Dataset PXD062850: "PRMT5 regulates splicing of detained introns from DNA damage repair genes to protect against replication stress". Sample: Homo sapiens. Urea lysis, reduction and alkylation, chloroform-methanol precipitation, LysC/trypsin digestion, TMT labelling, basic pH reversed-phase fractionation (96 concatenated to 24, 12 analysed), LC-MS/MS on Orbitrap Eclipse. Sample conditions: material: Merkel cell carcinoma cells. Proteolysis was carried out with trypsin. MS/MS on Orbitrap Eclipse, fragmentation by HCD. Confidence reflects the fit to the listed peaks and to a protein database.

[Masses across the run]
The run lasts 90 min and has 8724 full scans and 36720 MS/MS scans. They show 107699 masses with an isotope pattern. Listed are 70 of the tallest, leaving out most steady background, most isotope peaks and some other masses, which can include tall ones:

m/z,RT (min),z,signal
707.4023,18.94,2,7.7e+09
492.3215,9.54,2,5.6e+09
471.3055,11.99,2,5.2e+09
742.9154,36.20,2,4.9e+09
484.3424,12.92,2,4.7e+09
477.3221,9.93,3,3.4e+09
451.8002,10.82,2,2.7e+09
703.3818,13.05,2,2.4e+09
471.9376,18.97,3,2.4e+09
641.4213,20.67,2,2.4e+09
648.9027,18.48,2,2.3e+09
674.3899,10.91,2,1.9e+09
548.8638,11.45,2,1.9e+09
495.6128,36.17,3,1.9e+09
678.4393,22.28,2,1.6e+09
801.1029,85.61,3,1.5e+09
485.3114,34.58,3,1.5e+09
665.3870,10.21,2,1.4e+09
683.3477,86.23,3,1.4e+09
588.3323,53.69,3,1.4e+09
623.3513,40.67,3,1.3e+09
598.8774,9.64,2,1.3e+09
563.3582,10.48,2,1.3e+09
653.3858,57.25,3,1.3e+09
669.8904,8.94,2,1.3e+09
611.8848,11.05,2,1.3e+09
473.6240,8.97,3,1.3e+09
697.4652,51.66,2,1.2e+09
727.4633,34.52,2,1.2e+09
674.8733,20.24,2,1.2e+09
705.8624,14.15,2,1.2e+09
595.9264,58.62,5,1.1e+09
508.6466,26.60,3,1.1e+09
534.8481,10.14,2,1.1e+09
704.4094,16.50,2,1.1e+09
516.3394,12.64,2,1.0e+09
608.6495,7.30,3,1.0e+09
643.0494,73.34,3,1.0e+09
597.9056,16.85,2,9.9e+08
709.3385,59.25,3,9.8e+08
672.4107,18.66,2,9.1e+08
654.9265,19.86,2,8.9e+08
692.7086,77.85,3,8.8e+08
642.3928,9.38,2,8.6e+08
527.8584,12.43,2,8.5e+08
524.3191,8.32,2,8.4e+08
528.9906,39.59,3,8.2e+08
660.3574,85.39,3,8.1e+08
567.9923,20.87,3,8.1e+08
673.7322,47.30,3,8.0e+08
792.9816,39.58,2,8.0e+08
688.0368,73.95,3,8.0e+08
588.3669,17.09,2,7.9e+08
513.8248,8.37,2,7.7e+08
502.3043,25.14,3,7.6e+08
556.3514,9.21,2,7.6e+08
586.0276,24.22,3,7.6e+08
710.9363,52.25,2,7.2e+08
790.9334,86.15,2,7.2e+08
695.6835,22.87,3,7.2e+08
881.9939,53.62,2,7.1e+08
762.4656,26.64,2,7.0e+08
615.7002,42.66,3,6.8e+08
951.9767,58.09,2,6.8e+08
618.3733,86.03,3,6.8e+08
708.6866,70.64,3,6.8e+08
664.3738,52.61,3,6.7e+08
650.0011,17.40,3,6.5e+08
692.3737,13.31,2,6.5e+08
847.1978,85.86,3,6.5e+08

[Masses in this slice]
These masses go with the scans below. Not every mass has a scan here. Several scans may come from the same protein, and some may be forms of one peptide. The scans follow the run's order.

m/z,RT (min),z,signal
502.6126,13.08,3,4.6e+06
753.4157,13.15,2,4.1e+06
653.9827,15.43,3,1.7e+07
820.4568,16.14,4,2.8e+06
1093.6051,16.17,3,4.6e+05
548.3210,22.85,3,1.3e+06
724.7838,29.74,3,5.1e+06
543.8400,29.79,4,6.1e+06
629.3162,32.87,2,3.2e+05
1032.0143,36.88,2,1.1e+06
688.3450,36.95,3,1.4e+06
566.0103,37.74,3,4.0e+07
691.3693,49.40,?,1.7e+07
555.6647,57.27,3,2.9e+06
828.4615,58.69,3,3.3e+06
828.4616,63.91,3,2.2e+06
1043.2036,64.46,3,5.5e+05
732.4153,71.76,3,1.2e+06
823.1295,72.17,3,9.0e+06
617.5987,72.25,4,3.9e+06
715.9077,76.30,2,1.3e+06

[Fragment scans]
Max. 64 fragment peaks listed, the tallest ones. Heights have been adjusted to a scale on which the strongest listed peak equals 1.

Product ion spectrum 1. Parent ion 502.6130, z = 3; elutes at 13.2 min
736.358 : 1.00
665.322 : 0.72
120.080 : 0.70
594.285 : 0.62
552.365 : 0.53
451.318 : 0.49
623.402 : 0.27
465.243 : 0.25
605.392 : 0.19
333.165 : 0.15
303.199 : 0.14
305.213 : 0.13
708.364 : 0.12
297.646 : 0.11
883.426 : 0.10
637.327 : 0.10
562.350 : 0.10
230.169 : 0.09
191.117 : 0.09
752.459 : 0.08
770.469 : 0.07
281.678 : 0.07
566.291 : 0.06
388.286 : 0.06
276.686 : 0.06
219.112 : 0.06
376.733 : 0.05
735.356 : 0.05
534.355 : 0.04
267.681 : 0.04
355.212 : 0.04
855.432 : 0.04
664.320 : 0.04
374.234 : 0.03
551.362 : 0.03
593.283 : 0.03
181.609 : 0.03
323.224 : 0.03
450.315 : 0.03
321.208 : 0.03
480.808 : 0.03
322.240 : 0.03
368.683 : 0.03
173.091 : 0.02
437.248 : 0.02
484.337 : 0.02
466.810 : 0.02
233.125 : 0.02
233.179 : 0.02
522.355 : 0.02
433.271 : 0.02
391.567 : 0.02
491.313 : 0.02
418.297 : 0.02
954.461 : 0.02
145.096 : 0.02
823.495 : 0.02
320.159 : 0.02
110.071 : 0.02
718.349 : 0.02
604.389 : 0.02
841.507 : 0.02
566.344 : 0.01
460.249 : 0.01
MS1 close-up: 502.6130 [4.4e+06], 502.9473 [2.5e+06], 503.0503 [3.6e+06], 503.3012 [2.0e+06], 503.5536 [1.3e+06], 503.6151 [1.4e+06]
Call: [TMTpro]-C[Carbamidomethyl]EAAFATK[TMTpro] (99%)
Marked peaks: 120.080 [imm F], 145.096 [int. AT-CO], 173.091 [int. AT], 191.117 [int. AF-CO], 219.112 [int. AF], 267.681 [y2-H2O^2], 276.686 [y2^2], 303.199 [y3-H2O^2], 305.213 [intact tag], 320.159 [int. FAT], 376.733 [y4-H2O^2], 437.248 [a1], 451.318 [y1], 465.243 [b1], 534.355 [y2-H2O], 552.365 [y2], 566.291 [a2], 594.285 [b2], 605.392 [y3-H2O], 623.402 [y3], 637.327 [a3], 665.322 [b3], 708.364 [a4], 718.349 [b4-H2O], 736.358 [b4], 752.459 [y4-H2O], 770.469 [y4], 823.495 [y5-H2O], 841.507 [y5], 855.432 [a5], 883.426 [b5], 954.461 [b6]

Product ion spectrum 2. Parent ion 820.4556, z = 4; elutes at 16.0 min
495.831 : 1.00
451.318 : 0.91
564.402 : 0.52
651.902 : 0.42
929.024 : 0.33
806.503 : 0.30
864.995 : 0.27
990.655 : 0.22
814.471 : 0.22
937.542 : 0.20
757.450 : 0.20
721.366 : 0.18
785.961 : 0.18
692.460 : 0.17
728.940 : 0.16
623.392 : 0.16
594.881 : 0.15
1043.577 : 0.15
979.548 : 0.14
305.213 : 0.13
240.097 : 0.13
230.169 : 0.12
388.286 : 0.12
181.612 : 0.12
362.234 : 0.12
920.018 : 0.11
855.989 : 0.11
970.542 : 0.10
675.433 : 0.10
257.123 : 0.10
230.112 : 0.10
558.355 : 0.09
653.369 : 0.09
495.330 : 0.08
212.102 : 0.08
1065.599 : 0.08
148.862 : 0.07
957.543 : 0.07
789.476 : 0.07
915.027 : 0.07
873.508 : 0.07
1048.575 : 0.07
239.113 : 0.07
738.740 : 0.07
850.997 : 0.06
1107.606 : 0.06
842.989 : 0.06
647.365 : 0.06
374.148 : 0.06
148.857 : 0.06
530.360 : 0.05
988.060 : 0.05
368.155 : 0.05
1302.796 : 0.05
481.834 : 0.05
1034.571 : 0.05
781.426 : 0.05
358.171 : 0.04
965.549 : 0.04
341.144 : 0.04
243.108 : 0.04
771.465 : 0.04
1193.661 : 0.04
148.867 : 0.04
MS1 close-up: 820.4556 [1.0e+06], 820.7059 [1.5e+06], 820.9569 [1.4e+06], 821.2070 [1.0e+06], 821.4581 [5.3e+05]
Call: [TMTpro]-GPVK[TMTpro]PTGGPGGGGTQTQQQMNQLK[TMTpro] (99%)
Marked peaks: 212.102 [int. GGP], 230.112 [int. TQ], 243.108 [int. NQ], 257.123 [int. QQ], 305.213 [intact tag], 358.171 [int. QTQ], 362.234 [b1], 374.148 [int. QMN], 451.318 [y1], 495.831 [b4^2], 530.360 [a3], 558.355 [b3], 564.402 [y2], 594.881 [b6^2], 623.392 [b7^2], 651.902 [b8^2], 675.433 [y3-NH3], 692.460 [y3], 728.940 [b10^2], 757.450 [b11^2], 785.961 [b12^2], 789.476 [y4-NH3], 806.503 [y4], 814.471 [b13^2], 855.989 [b14-H2O^2], 864.995 [b14^2], 920.018 [b15-H2O^2], 929.024 [b15^2], 937.542 [y5], 970.542 [b16-H2O^2], 979.548 [b16^2], 990.655 [b4], 1034.571 [b17-H2O^2], 1043.577 [b17^2], 1048.575 [y6-NH3], 1065.599 [y6], 1107.606 [b18^2], 1193.661 [y7], 1302.796 [b8]

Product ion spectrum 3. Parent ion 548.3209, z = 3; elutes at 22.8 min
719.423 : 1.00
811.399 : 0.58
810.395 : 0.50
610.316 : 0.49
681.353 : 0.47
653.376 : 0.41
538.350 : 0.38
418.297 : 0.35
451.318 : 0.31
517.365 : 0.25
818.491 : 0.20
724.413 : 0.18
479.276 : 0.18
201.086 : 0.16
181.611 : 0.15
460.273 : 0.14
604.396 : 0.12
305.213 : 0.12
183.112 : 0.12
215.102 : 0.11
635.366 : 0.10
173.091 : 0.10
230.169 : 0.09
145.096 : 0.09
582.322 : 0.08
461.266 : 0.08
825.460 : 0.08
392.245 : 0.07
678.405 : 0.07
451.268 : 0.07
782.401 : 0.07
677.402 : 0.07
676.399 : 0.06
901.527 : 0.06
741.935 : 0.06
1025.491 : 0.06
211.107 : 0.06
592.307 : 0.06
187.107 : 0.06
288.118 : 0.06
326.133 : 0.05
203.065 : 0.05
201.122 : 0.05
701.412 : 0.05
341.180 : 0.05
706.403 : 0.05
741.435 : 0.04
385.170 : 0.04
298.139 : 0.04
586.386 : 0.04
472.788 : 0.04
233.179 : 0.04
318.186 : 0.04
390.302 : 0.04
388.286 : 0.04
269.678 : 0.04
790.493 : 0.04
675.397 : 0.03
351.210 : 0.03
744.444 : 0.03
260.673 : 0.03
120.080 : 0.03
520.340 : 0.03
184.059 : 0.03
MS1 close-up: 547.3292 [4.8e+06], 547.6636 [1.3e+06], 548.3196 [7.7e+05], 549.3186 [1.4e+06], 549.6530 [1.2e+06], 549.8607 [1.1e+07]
Call: [TMTpro]-LVSDVTADSK[TMTpro] (99%)
Marked peaks: 145.096 [int. TA-CO], 173.091 [int. TA], 183.112 [int. VT-H2O], 187.107 [int. VS], 201.122 [int. VT], 203.065 [int. SD], 215.102 [int. DV], 260.673 [y2-H2O^2], 269.678 [y2^2], 288.118 [int. TAD], 305.213 [intact tag], 318.186 [y3-H2O^2], 390.302 [a1], 418.297 [b1], 451.318 [y1], 517.365 [b2], 520.340 [y2-H2O], 538.350 [y2], 586.386 [b3-H2O], 604.396 [b3], 635.366 [y3-H2O], 653.376 [y3], 701.412 [b4-H2O], 706.403 [y4-H2O], 719.423 [b4], 724.413 [y4], 790.493 [a5], 818.491 [b5], 825.460 [y5], 901.527 [b6-H2O]

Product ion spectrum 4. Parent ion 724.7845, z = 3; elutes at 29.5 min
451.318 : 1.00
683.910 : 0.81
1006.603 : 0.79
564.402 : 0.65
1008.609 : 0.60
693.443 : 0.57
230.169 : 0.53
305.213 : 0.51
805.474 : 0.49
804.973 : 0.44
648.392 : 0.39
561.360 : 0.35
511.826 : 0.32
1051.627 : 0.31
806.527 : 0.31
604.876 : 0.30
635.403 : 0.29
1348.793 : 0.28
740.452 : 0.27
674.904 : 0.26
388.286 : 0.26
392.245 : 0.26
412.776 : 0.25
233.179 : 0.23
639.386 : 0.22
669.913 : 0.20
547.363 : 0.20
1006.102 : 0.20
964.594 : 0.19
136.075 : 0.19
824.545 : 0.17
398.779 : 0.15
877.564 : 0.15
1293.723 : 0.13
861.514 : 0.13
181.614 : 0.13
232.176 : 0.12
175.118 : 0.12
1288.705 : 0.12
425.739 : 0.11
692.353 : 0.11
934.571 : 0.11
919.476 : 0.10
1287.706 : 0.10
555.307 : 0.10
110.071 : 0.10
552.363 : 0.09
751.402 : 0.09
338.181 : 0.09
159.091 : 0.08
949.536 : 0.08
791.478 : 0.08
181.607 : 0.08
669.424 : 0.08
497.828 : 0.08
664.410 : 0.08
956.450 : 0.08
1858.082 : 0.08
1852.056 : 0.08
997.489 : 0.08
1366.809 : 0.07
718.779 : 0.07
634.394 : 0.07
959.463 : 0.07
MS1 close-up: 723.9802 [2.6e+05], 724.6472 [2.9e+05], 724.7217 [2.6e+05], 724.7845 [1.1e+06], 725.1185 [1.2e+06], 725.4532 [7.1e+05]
Call: [TMTpro]-SSINDK[TMTpro]IIELK[TMTpro] (95%)
Marked peaks: 305.213 [intact tag], 392.245 [b1], 451.318 [y1], 564.402 [y2], 674.904 [b7-H2O^2], 683.910 [b7^2], 693.443 [y3], 718.779 [p-H2O^3], 740.452 [b8^2], 804.973 [b9^2], 805.474 [b9^2 isotope], 806.527 [y4], 861.514 [b10^2], 1348.793 [b7-H2O], 1366.809 [b7]

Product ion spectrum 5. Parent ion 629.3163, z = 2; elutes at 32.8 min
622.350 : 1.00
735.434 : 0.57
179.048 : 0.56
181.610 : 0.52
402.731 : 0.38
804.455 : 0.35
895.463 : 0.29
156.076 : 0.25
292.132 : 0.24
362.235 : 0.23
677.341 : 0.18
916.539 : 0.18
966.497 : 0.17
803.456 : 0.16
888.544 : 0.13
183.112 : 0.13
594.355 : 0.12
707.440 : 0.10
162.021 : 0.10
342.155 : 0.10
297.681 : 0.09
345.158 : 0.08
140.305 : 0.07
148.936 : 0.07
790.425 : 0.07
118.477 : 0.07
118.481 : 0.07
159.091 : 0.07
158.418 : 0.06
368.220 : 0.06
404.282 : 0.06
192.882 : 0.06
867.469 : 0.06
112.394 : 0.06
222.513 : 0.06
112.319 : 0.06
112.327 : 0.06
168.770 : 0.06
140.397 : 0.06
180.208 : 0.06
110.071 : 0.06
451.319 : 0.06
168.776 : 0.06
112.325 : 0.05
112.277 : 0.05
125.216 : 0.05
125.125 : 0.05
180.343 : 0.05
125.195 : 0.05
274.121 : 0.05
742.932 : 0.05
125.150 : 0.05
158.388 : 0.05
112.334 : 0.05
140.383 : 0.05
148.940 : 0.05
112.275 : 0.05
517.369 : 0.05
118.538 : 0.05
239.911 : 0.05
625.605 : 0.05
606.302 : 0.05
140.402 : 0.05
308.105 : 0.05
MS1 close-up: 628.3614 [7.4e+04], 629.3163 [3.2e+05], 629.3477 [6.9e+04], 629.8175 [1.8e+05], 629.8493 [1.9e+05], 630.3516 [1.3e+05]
Call: [TMTpro]-GPYIC[Carbamidomethyl]ALC[Carbamidomethyl] (99%)
Marked peaks: 179.048 [y1], 274.121 [y2-H2O], 292.132 [y2], 345.158 [y3-H2O], 362.235 [b1], 594.355 [a3], 622.350 [b3], 707.440 [a4], 735.434 [b4], 867.469 [a5], 895.463 [b5], 966.497 [b6]

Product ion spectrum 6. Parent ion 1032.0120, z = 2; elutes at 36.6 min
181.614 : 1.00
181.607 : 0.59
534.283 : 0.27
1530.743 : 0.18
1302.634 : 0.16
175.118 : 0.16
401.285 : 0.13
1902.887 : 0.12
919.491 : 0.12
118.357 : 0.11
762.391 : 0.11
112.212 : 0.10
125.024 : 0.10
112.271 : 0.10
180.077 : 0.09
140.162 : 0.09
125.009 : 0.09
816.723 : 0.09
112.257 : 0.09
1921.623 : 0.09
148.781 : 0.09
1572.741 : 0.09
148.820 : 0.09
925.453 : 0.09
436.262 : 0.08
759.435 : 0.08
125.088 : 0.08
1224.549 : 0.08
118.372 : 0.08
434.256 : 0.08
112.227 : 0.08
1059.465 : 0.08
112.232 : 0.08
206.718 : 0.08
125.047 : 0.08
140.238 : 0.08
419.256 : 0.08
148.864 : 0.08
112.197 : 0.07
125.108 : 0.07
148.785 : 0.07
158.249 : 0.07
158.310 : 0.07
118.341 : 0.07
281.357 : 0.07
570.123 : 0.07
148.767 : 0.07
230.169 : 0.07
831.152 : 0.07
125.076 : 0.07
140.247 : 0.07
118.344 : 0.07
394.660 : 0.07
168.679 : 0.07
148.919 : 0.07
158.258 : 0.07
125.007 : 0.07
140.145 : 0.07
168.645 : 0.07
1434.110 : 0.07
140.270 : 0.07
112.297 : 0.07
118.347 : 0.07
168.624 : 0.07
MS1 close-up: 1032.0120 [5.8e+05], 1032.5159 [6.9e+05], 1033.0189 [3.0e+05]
Call: [TMTpro]-NDVEYYSETQELLR (90%)
Marked peaks: 175.118 [y1], 401.285 [y3], 419.256 [b1], 534.283 [b2], 759.435 [y6], 762.391 [b4], 925.453 [b5]

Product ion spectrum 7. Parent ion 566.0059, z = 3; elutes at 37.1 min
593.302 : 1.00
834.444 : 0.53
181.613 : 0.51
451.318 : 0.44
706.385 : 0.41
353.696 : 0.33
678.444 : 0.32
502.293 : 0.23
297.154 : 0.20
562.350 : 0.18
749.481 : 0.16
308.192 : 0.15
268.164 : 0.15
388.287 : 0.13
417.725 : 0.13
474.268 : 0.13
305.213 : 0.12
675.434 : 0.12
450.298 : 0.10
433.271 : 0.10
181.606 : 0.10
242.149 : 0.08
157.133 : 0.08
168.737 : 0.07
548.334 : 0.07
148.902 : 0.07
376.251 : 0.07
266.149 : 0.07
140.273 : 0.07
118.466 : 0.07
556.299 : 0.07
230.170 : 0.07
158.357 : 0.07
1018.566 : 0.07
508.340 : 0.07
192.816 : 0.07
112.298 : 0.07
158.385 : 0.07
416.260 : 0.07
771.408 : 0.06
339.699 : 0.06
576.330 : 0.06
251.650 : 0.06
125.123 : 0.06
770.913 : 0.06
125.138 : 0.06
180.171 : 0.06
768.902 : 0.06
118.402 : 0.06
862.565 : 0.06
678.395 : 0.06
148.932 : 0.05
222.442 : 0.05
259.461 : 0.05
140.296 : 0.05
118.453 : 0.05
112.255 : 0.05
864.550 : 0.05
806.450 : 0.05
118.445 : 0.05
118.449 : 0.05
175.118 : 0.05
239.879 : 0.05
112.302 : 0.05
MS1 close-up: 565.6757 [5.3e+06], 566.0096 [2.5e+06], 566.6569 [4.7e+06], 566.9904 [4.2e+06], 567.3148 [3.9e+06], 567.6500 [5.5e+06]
Call: [TMTpro]-AGC[Carbamidomethyl]IQLALNK[TMTpro] (99%)
Marked peaks: 305.213 [intact tag], 376.251 [b1], 433.271 [b2], 451.318 [y1], 548.334 [y2-NH3], 593.302 [b3], 678.395 [a4], 678.444 [y3], 706.385 [b4], 749.481 [y4], 806.450 [a5], 834.444 [b5], 862.565 [y5], 1018.566 [b7]

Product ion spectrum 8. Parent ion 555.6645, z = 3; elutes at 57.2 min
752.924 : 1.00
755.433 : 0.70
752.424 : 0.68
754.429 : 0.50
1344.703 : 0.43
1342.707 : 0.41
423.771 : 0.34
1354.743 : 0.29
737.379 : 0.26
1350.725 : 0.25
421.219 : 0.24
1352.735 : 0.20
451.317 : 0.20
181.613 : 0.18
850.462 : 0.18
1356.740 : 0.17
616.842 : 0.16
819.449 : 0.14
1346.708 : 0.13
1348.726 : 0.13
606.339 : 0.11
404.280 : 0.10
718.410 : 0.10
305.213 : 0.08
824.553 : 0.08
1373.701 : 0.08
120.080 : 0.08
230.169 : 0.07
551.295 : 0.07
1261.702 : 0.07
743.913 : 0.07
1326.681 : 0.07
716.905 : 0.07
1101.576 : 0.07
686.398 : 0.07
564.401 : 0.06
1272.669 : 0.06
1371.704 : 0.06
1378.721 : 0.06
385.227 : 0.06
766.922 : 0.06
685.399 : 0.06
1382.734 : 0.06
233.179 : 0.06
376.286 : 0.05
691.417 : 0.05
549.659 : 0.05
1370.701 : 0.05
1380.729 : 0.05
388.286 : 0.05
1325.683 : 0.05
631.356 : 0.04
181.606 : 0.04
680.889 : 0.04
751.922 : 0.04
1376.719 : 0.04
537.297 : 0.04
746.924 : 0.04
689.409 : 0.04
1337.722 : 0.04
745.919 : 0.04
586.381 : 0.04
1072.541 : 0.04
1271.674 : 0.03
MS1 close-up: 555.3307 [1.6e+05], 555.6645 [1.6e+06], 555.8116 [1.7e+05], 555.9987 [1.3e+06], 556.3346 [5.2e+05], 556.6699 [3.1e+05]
Call: [TMTpro]-VSVNDFIIK[TMTpro] + a sodium ion in place of a proton (+21.982 Da) (site open) (30%)
Marked peaks: 120.080 [imm F], 305.213 [intact tag], 376.286 [a1], 404.280 [b1], 451.317 [y1], 549.659 [p-H2O^3], 564.401 [y2], 631.356 [y8^2], 824.553 [y4], 1101.576 [b7], 1261.702 [y8]

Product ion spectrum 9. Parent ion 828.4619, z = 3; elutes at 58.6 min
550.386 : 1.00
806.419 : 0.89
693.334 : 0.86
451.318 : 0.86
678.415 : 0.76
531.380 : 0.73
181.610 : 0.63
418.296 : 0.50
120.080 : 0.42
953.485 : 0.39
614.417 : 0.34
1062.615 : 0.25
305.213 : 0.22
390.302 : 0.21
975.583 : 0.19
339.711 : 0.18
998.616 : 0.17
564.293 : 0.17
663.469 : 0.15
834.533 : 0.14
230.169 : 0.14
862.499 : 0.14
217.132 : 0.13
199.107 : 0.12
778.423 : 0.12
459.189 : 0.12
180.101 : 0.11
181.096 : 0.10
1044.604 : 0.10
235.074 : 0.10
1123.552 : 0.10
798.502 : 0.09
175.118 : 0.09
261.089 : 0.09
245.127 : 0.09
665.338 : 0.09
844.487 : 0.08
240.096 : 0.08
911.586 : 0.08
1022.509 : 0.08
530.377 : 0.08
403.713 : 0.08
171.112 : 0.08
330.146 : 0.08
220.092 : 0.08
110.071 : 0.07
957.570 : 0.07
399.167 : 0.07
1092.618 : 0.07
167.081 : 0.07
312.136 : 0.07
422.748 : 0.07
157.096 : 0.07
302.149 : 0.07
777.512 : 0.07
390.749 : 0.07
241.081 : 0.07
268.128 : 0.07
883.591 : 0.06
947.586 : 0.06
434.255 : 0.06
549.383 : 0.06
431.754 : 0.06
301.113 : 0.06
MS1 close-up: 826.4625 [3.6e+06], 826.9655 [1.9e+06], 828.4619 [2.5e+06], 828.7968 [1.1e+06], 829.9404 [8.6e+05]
Call: [TMTpro]-ILM[Oxidation]PSLSPTMEEGNIVK[TMTpro] (99%)
Marked peaks: 171.112 [int. PT-CO], 181.096 [int. PT-H2O], 199.107 [int. PT], 261.089 [int. ME], 301.113 [int. EGN], 305.213 [intact tag], 312.136 [int. PTM-H2O], 330.146 [int. PTM], 390.302 [a1], 418.296 [b1], 451.318 [y1], 459.189 [int. PTME], 531.380 [b2], 550.386 [y2], 614.417 [b3-CH4SO], 663.469 [y3], 678.415 [b3], 777.512 [y4], 798.502 [b5-CH4SO], 834.533 [y5], 844.487 [b5-H2O], 862.499 [b5], 911.586 [b6-CH4SO], 947.586 [a6], 957.570 [b6-H2O], 975.583 [b6], 998.616 [b7-CH4SO], 1044.604 [b7-H2O], 1062.615 [b7], 1092.618 [y7]

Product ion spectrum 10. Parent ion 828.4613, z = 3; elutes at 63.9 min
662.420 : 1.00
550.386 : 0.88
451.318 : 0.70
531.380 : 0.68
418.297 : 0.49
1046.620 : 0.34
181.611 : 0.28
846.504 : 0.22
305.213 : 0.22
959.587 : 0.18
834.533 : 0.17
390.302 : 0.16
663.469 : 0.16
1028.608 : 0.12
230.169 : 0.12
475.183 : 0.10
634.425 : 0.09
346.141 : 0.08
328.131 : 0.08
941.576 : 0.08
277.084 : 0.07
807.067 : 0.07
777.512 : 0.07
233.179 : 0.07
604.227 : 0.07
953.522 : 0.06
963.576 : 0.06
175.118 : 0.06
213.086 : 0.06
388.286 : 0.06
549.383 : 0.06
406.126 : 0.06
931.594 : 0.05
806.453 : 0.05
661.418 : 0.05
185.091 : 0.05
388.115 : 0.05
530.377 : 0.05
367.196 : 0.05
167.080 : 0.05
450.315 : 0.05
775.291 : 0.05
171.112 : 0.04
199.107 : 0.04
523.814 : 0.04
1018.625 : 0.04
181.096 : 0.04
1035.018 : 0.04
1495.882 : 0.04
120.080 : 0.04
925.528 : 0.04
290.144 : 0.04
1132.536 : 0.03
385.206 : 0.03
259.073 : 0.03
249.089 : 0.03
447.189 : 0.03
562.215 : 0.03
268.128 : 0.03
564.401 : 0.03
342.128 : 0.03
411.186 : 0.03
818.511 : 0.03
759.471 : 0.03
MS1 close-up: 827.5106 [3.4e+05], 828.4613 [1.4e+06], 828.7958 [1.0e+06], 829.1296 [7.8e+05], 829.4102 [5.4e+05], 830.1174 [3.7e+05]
Same precursor as scan 9, but 5 min later. A modification may sit on another residue here, which would move the fragments between the two sites. Recurring here: scan 9's b1, b2, y1, y2, y3, y4 and y5.
Call: [TMTpro]-ILMPSLSPTM[Oxidation]EEGNIVK[TMTpro] (99%)
Marked peaks: 167.080 [int. PS-H2O], 171.112 [int. PT-CO], 181.096 [int. PT-H2O], 185.091 [int. PS], 199.107 [int. PT], 249.089 [int. TM[Oxidation]], 259.073 [int. M[Oxidation]E-H2O], 277.084 [int. M[Oxidation]E], 305.213 [intact tag], 328.131 [int. PTM[Oxidation]-H2O], 346.141 [int. PTM[Oxidation]], 385.206 [int. PSLS], 388.115 [int. M[Oxidation]EE-H2O], 390.302 [a1], 406.126 [int. M[Oxidation]EE], 418.297 [b1], 451.318 [y1], 475.183 [int. PTM[Oxidation]E], 531.380 [b2], 550.386 [y2], 604.227 [int. PTM[Oxidation]EE], 634.425 [a3], 662.420 [b3], 663.469 [y3], 759.471 [b4], 777.512 [y4], 818.511 [a5], 834.533 [y5], 846.504 [b5], 931.594 [a6], 941.576 [b6-H2O], 959.587 [b6], 963.576 [y6], 1018.625 [a7], 1028.608 [b7-H2O], 1046.620 [b7]

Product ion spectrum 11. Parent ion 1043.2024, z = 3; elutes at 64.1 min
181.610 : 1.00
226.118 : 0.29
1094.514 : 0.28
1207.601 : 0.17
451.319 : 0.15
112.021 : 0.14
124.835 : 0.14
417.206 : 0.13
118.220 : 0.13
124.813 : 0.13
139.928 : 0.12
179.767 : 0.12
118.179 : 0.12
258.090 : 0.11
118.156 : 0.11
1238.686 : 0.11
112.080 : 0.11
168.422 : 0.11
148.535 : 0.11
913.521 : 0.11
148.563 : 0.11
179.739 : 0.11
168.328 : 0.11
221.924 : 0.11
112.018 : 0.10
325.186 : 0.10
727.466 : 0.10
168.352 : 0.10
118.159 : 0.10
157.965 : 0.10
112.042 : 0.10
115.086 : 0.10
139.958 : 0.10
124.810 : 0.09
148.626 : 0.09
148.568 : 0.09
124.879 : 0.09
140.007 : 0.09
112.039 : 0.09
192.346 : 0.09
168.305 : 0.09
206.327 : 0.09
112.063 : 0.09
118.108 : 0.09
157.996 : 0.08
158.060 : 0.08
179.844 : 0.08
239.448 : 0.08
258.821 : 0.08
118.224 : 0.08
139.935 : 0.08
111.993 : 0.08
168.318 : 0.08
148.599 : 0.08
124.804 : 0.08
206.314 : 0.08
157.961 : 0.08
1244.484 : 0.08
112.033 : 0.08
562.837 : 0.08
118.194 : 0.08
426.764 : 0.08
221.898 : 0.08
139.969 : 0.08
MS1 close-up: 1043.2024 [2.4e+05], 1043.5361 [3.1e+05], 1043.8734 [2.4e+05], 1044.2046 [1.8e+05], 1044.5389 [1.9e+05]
Call: [TMTpro]-DGGQNGFNIPQVTPC[Carbamidomethyl]PEVGEYLK[TMTpro] (90%)
Marked peaks: 451.319 [y1], 727.466 [y3], 913.521 [y5], 1094.514 [b8], 1207.601 [b9], 1238.686 [y8]

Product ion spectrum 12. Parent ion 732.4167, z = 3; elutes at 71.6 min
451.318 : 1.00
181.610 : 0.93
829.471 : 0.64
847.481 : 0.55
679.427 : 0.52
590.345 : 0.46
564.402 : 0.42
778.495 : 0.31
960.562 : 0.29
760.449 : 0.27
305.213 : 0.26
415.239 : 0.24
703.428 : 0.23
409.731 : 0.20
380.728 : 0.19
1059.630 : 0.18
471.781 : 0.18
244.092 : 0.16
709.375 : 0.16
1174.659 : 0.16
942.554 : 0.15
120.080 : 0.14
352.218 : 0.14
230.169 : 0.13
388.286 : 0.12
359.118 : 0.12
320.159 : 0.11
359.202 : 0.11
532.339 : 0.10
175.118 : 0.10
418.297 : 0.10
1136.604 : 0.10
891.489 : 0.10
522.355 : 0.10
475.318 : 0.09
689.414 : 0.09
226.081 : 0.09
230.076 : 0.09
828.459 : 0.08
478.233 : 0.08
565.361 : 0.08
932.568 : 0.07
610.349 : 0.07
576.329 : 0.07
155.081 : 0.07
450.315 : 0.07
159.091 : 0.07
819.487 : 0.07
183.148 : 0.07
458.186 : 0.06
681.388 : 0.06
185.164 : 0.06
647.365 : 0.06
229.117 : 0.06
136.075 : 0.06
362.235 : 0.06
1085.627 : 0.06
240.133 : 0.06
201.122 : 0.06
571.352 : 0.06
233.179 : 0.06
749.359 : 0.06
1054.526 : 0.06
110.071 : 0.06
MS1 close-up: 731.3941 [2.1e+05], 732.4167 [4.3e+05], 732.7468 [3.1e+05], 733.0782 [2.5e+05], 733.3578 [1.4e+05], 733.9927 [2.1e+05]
Call: [TMTpro]-GIDLGSLVDNEVDLK[TMTpro] (99%)
Marked peaks: 201.122 [int. SL], 226.081 [int. NE-H2O], 229.117 [int. ID], 230.076 [int. DN], 244.092 [int. NE], 305.213 [intact tag], 359.118 [int. DNE], 362.235 [b1], 451.318 [y1], 458.186 [int. VDNE], 475.318 [b2], 564.402 [y2], 590.345 [b3], 679.427 [y3], 703.428 [b4], 760.449 [b5], 778.495 [y4], 819.487 [a6], 829.471 [b6-H2O], 847.481 [b6], 932.568 [a7], 942.554 [b7-H2O], 960.562 [b7], 1059.630 [b8], 1136.604 [y7], 1174.659 [b9]

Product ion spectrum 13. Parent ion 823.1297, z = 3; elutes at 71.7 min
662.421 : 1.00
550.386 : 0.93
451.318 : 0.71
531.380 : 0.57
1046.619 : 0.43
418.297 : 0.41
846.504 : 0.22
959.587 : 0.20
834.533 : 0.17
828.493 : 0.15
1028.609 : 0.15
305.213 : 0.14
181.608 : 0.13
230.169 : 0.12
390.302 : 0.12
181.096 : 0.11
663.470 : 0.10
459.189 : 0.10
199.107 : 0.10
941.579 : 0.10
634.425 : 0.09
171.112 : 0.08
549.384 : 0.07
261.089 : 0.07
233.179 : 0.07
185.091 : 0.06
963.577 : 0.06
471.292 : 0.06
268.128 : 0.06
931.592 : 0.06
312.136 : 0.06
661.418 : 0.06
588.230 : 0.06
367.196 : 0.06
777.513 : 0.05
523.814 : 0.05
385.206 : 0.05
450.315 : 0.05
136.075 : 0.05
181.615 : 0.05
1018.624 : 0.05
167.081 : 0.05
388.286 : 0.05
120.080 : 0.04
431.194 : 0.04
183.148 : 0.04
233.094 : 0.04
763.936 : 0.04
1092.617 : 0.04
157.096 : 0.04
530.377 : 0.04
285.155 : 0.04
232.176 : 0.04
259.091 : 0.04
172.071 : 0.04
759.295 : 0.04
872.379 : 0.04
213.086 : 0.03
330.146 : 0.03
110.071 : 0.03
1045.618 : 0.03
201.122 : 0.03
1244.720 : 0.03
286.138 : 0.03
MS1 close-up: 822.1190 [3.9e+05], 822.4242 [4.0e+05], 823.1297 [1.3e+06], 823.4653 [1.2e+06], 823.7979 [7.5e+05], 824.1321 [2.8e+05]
Relative to scan 10, the neutral mass is about 15.99 Da lighter. The peaks in common include that scan's b6, b7, y1, y2, y3, y4, y5 and y6.
Call: [TMTpro]-ILMPSLSPTMEEGNIVK[TMTpro] (99%)
Marked peaks: 157.096 [int. PS-CO], 167.081 [int. PS-H2O], 171.112 [int. PT-CO], 172.071 [int. GN], 181.096 [int. PT-H2O], 185.091 [int. PS], 199.107 [int. PT], 201.122 [int. SL], 233.094 [int. TM], 259.091 [int. EE], 261.089 [int. ME], 268.128 [int. SPT-H2O], 285.155 [int. GNI], 286.138 [int. SPT], 305.213 [intact tag], 312.136 [int. PTM-H2O], 330.146 [int. PTM], 385.206 [int. PSLS], 390.302 [a1], 418.297 [b1], 451.318 [y1], 459.189 [int. PTME], 531.380 [b2], 550.386 [y2], 588.230 [int. PTMEE], 634.425 [a3], 662.421 [b3], 663.470 [y3], 777.513 [y4], 828.493 [b5-H2O], 834.533 [y5], 846.504 [b5], 931.592 [a6], 941.579 [b6-H2O], 959.587 [b6], 963.577 [y6], 1018.624 [a7], 1028.609 [b7-H2O], 1046.619 [b7], 1092.617 [y7], 1244.720 [b9]

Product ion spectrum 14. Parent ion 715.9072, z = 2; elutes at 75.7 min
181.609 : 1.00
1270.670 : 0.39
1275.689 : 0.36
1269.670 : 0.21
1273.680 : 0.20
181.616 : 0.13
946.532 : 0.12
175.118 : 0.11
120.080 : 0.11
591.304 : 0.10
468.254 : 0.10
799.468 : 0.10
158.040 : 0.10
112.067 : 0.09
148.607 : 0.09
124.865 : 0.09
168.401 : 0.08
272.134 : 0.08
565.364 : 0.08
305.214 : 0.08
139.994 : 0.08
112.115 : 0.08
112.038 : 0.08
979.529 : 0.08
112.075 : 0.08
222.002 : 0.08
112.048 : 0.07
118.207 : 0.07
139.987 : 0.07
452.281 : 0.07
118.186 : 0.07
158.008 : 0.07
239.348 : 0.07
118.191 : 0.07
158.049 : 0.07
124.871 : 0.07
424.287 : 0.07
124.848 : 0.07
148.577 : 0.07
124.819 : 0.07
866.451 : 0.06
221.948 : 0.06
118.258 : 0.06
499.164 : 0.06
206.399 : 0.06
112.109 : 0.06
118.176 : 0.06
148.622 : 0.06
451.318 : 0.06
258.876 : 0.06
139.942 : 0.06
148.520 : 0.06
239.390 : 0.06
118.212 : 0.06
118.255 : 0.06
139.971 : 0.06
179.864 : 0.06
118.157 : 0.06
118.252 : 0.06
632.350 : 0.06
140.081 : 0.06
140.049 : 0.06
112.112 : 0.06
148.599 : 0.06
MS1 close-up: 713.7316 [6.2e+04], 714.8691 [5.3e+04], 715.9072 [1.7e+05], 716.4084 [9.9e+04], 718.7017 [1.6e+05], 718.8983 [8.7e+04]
Call: [TMTpro]-FLSFFPVNR (99%)
Marked peaks: 120.080 [imm F], 175.118 [y1], 272.134 [y2-NH3], 305.214 [intact tag], 424.287 [a1], 452.281 [b1], 468.254 [y4-NH3], 565.364 [b2], 632.350 [y5], 799.468 [b4], 866.451 [y7], 946.532 [b5], 979.529 [y8]

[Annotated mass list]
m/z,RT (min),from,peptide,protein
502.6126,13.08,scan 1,[TMTpro]-C[Carbamidomethyl]EAAFATK[TMTpro],MAZ
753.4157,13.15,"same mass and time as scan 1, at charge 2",[TMTpro]-C[Carbamidomethyl]EAAFATK[TMTpro],MAZ
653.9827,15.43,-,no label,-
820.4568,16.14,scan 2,[TMTpro]-GPVK[TMTpro]PTGGPGGGGTQTQQQMNQLK[TMTpro],DDX6
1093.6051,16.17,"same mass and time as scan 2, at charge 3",[TMTpro]-GPVK[TMTpro]PTGGPGGGGTQTQQQMNQLK[TMTpro],DDX6
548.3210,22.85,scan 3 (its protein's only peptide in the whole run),[TMTpro]-LVSDVTADSK[TMTpro],PLD5 (rests on one peptide)
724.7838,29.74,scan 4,[TMTpro]-SSINDK[TMTpro]IIELK[TMTpro],SREBF2 (or a close relative)
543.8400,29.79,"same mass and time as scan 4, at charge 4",[TMTpro]-SSINDK[TMTpro]IIELK[TMTpro],SREBF2 (or a close relative)
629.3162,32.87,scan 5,[TMTpro]-GPYIC[Carbamidomethyl]ALC[Carbamidomethyl],MAZ
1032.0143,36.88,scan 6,[TMTpro]-NDVEYYSETQELLR,CYLD
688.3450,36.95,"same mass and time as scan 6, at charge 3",[TMTpro]-NDVEYYSETQELLR,CYLD
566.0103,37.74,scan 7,[TMTpro]-AGC[Carbamidomethyl]IQLALNK[TMTpro],SACS
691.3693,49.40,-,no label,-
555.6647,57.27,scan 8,"[TMTpro]-VSVNDFIIK[TMTpro], carrying a sodium ion in place of a proton (+21.982 Da) at an undetermined site (only a guess)","PDHX, if the peptide is right"
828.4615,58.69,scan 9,[TMTpro]-ILM[Oxidation]PSLSPTMEEGNIVK[TMTpro],PDHX
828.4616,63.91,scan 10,[TMTpro]-ILMPSLSPTM[Oxidation]EEGNIVK[TMTpro],PDHX
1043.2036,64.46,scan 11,[TMTpro]-DGGQNGFNIPQVTPC[Carbamidomethyl]PEVGEYLK[TMTpro],CYLD
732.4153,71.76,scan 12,[TMTpro]-GIDLGSLVDNEVDLK[TMTpro],SREBF2
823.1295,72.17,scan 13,[TMTpro]-ILMPSLSPTMEEGNIVK[TMTpro],PDHX
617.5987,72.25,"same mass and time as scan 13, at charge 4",[TMTpro]-ILMPSLSPTMEEGNIVK[TMTpro],PDHX
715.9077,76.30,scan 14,[TMTpro]-FLSFFPVNR,SACS

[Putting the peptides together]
- Scans 1 and 5: 2 peptides of Myc-associated zinc finger protein (MAZ, P56270). These scans cover residues 188-195 and 371-378 of its 477 residues.
- Scans 4 and 12: 2 peptides of Sterol regulatory element-binding protein 2 (SREBF2, Q12772). These scans cover residues 344-354 and 406-420 of its 1141 residues. 1 of the peptides could also come from a close relative.
- Scans 6 and 11: 2 peptides of Ubiquitin carboxyl-terminal hydrolase CYLD (CYLD, Q9NQC7). These scans cover residues 628-641 and 895-917 of its 956 residues.
- Scans 7 and 14: 2 peptides of Sacsin (SACS, Q9NZJ4). These scans cover residues 2959-2967 and 3327-3336 of its 4579 residues.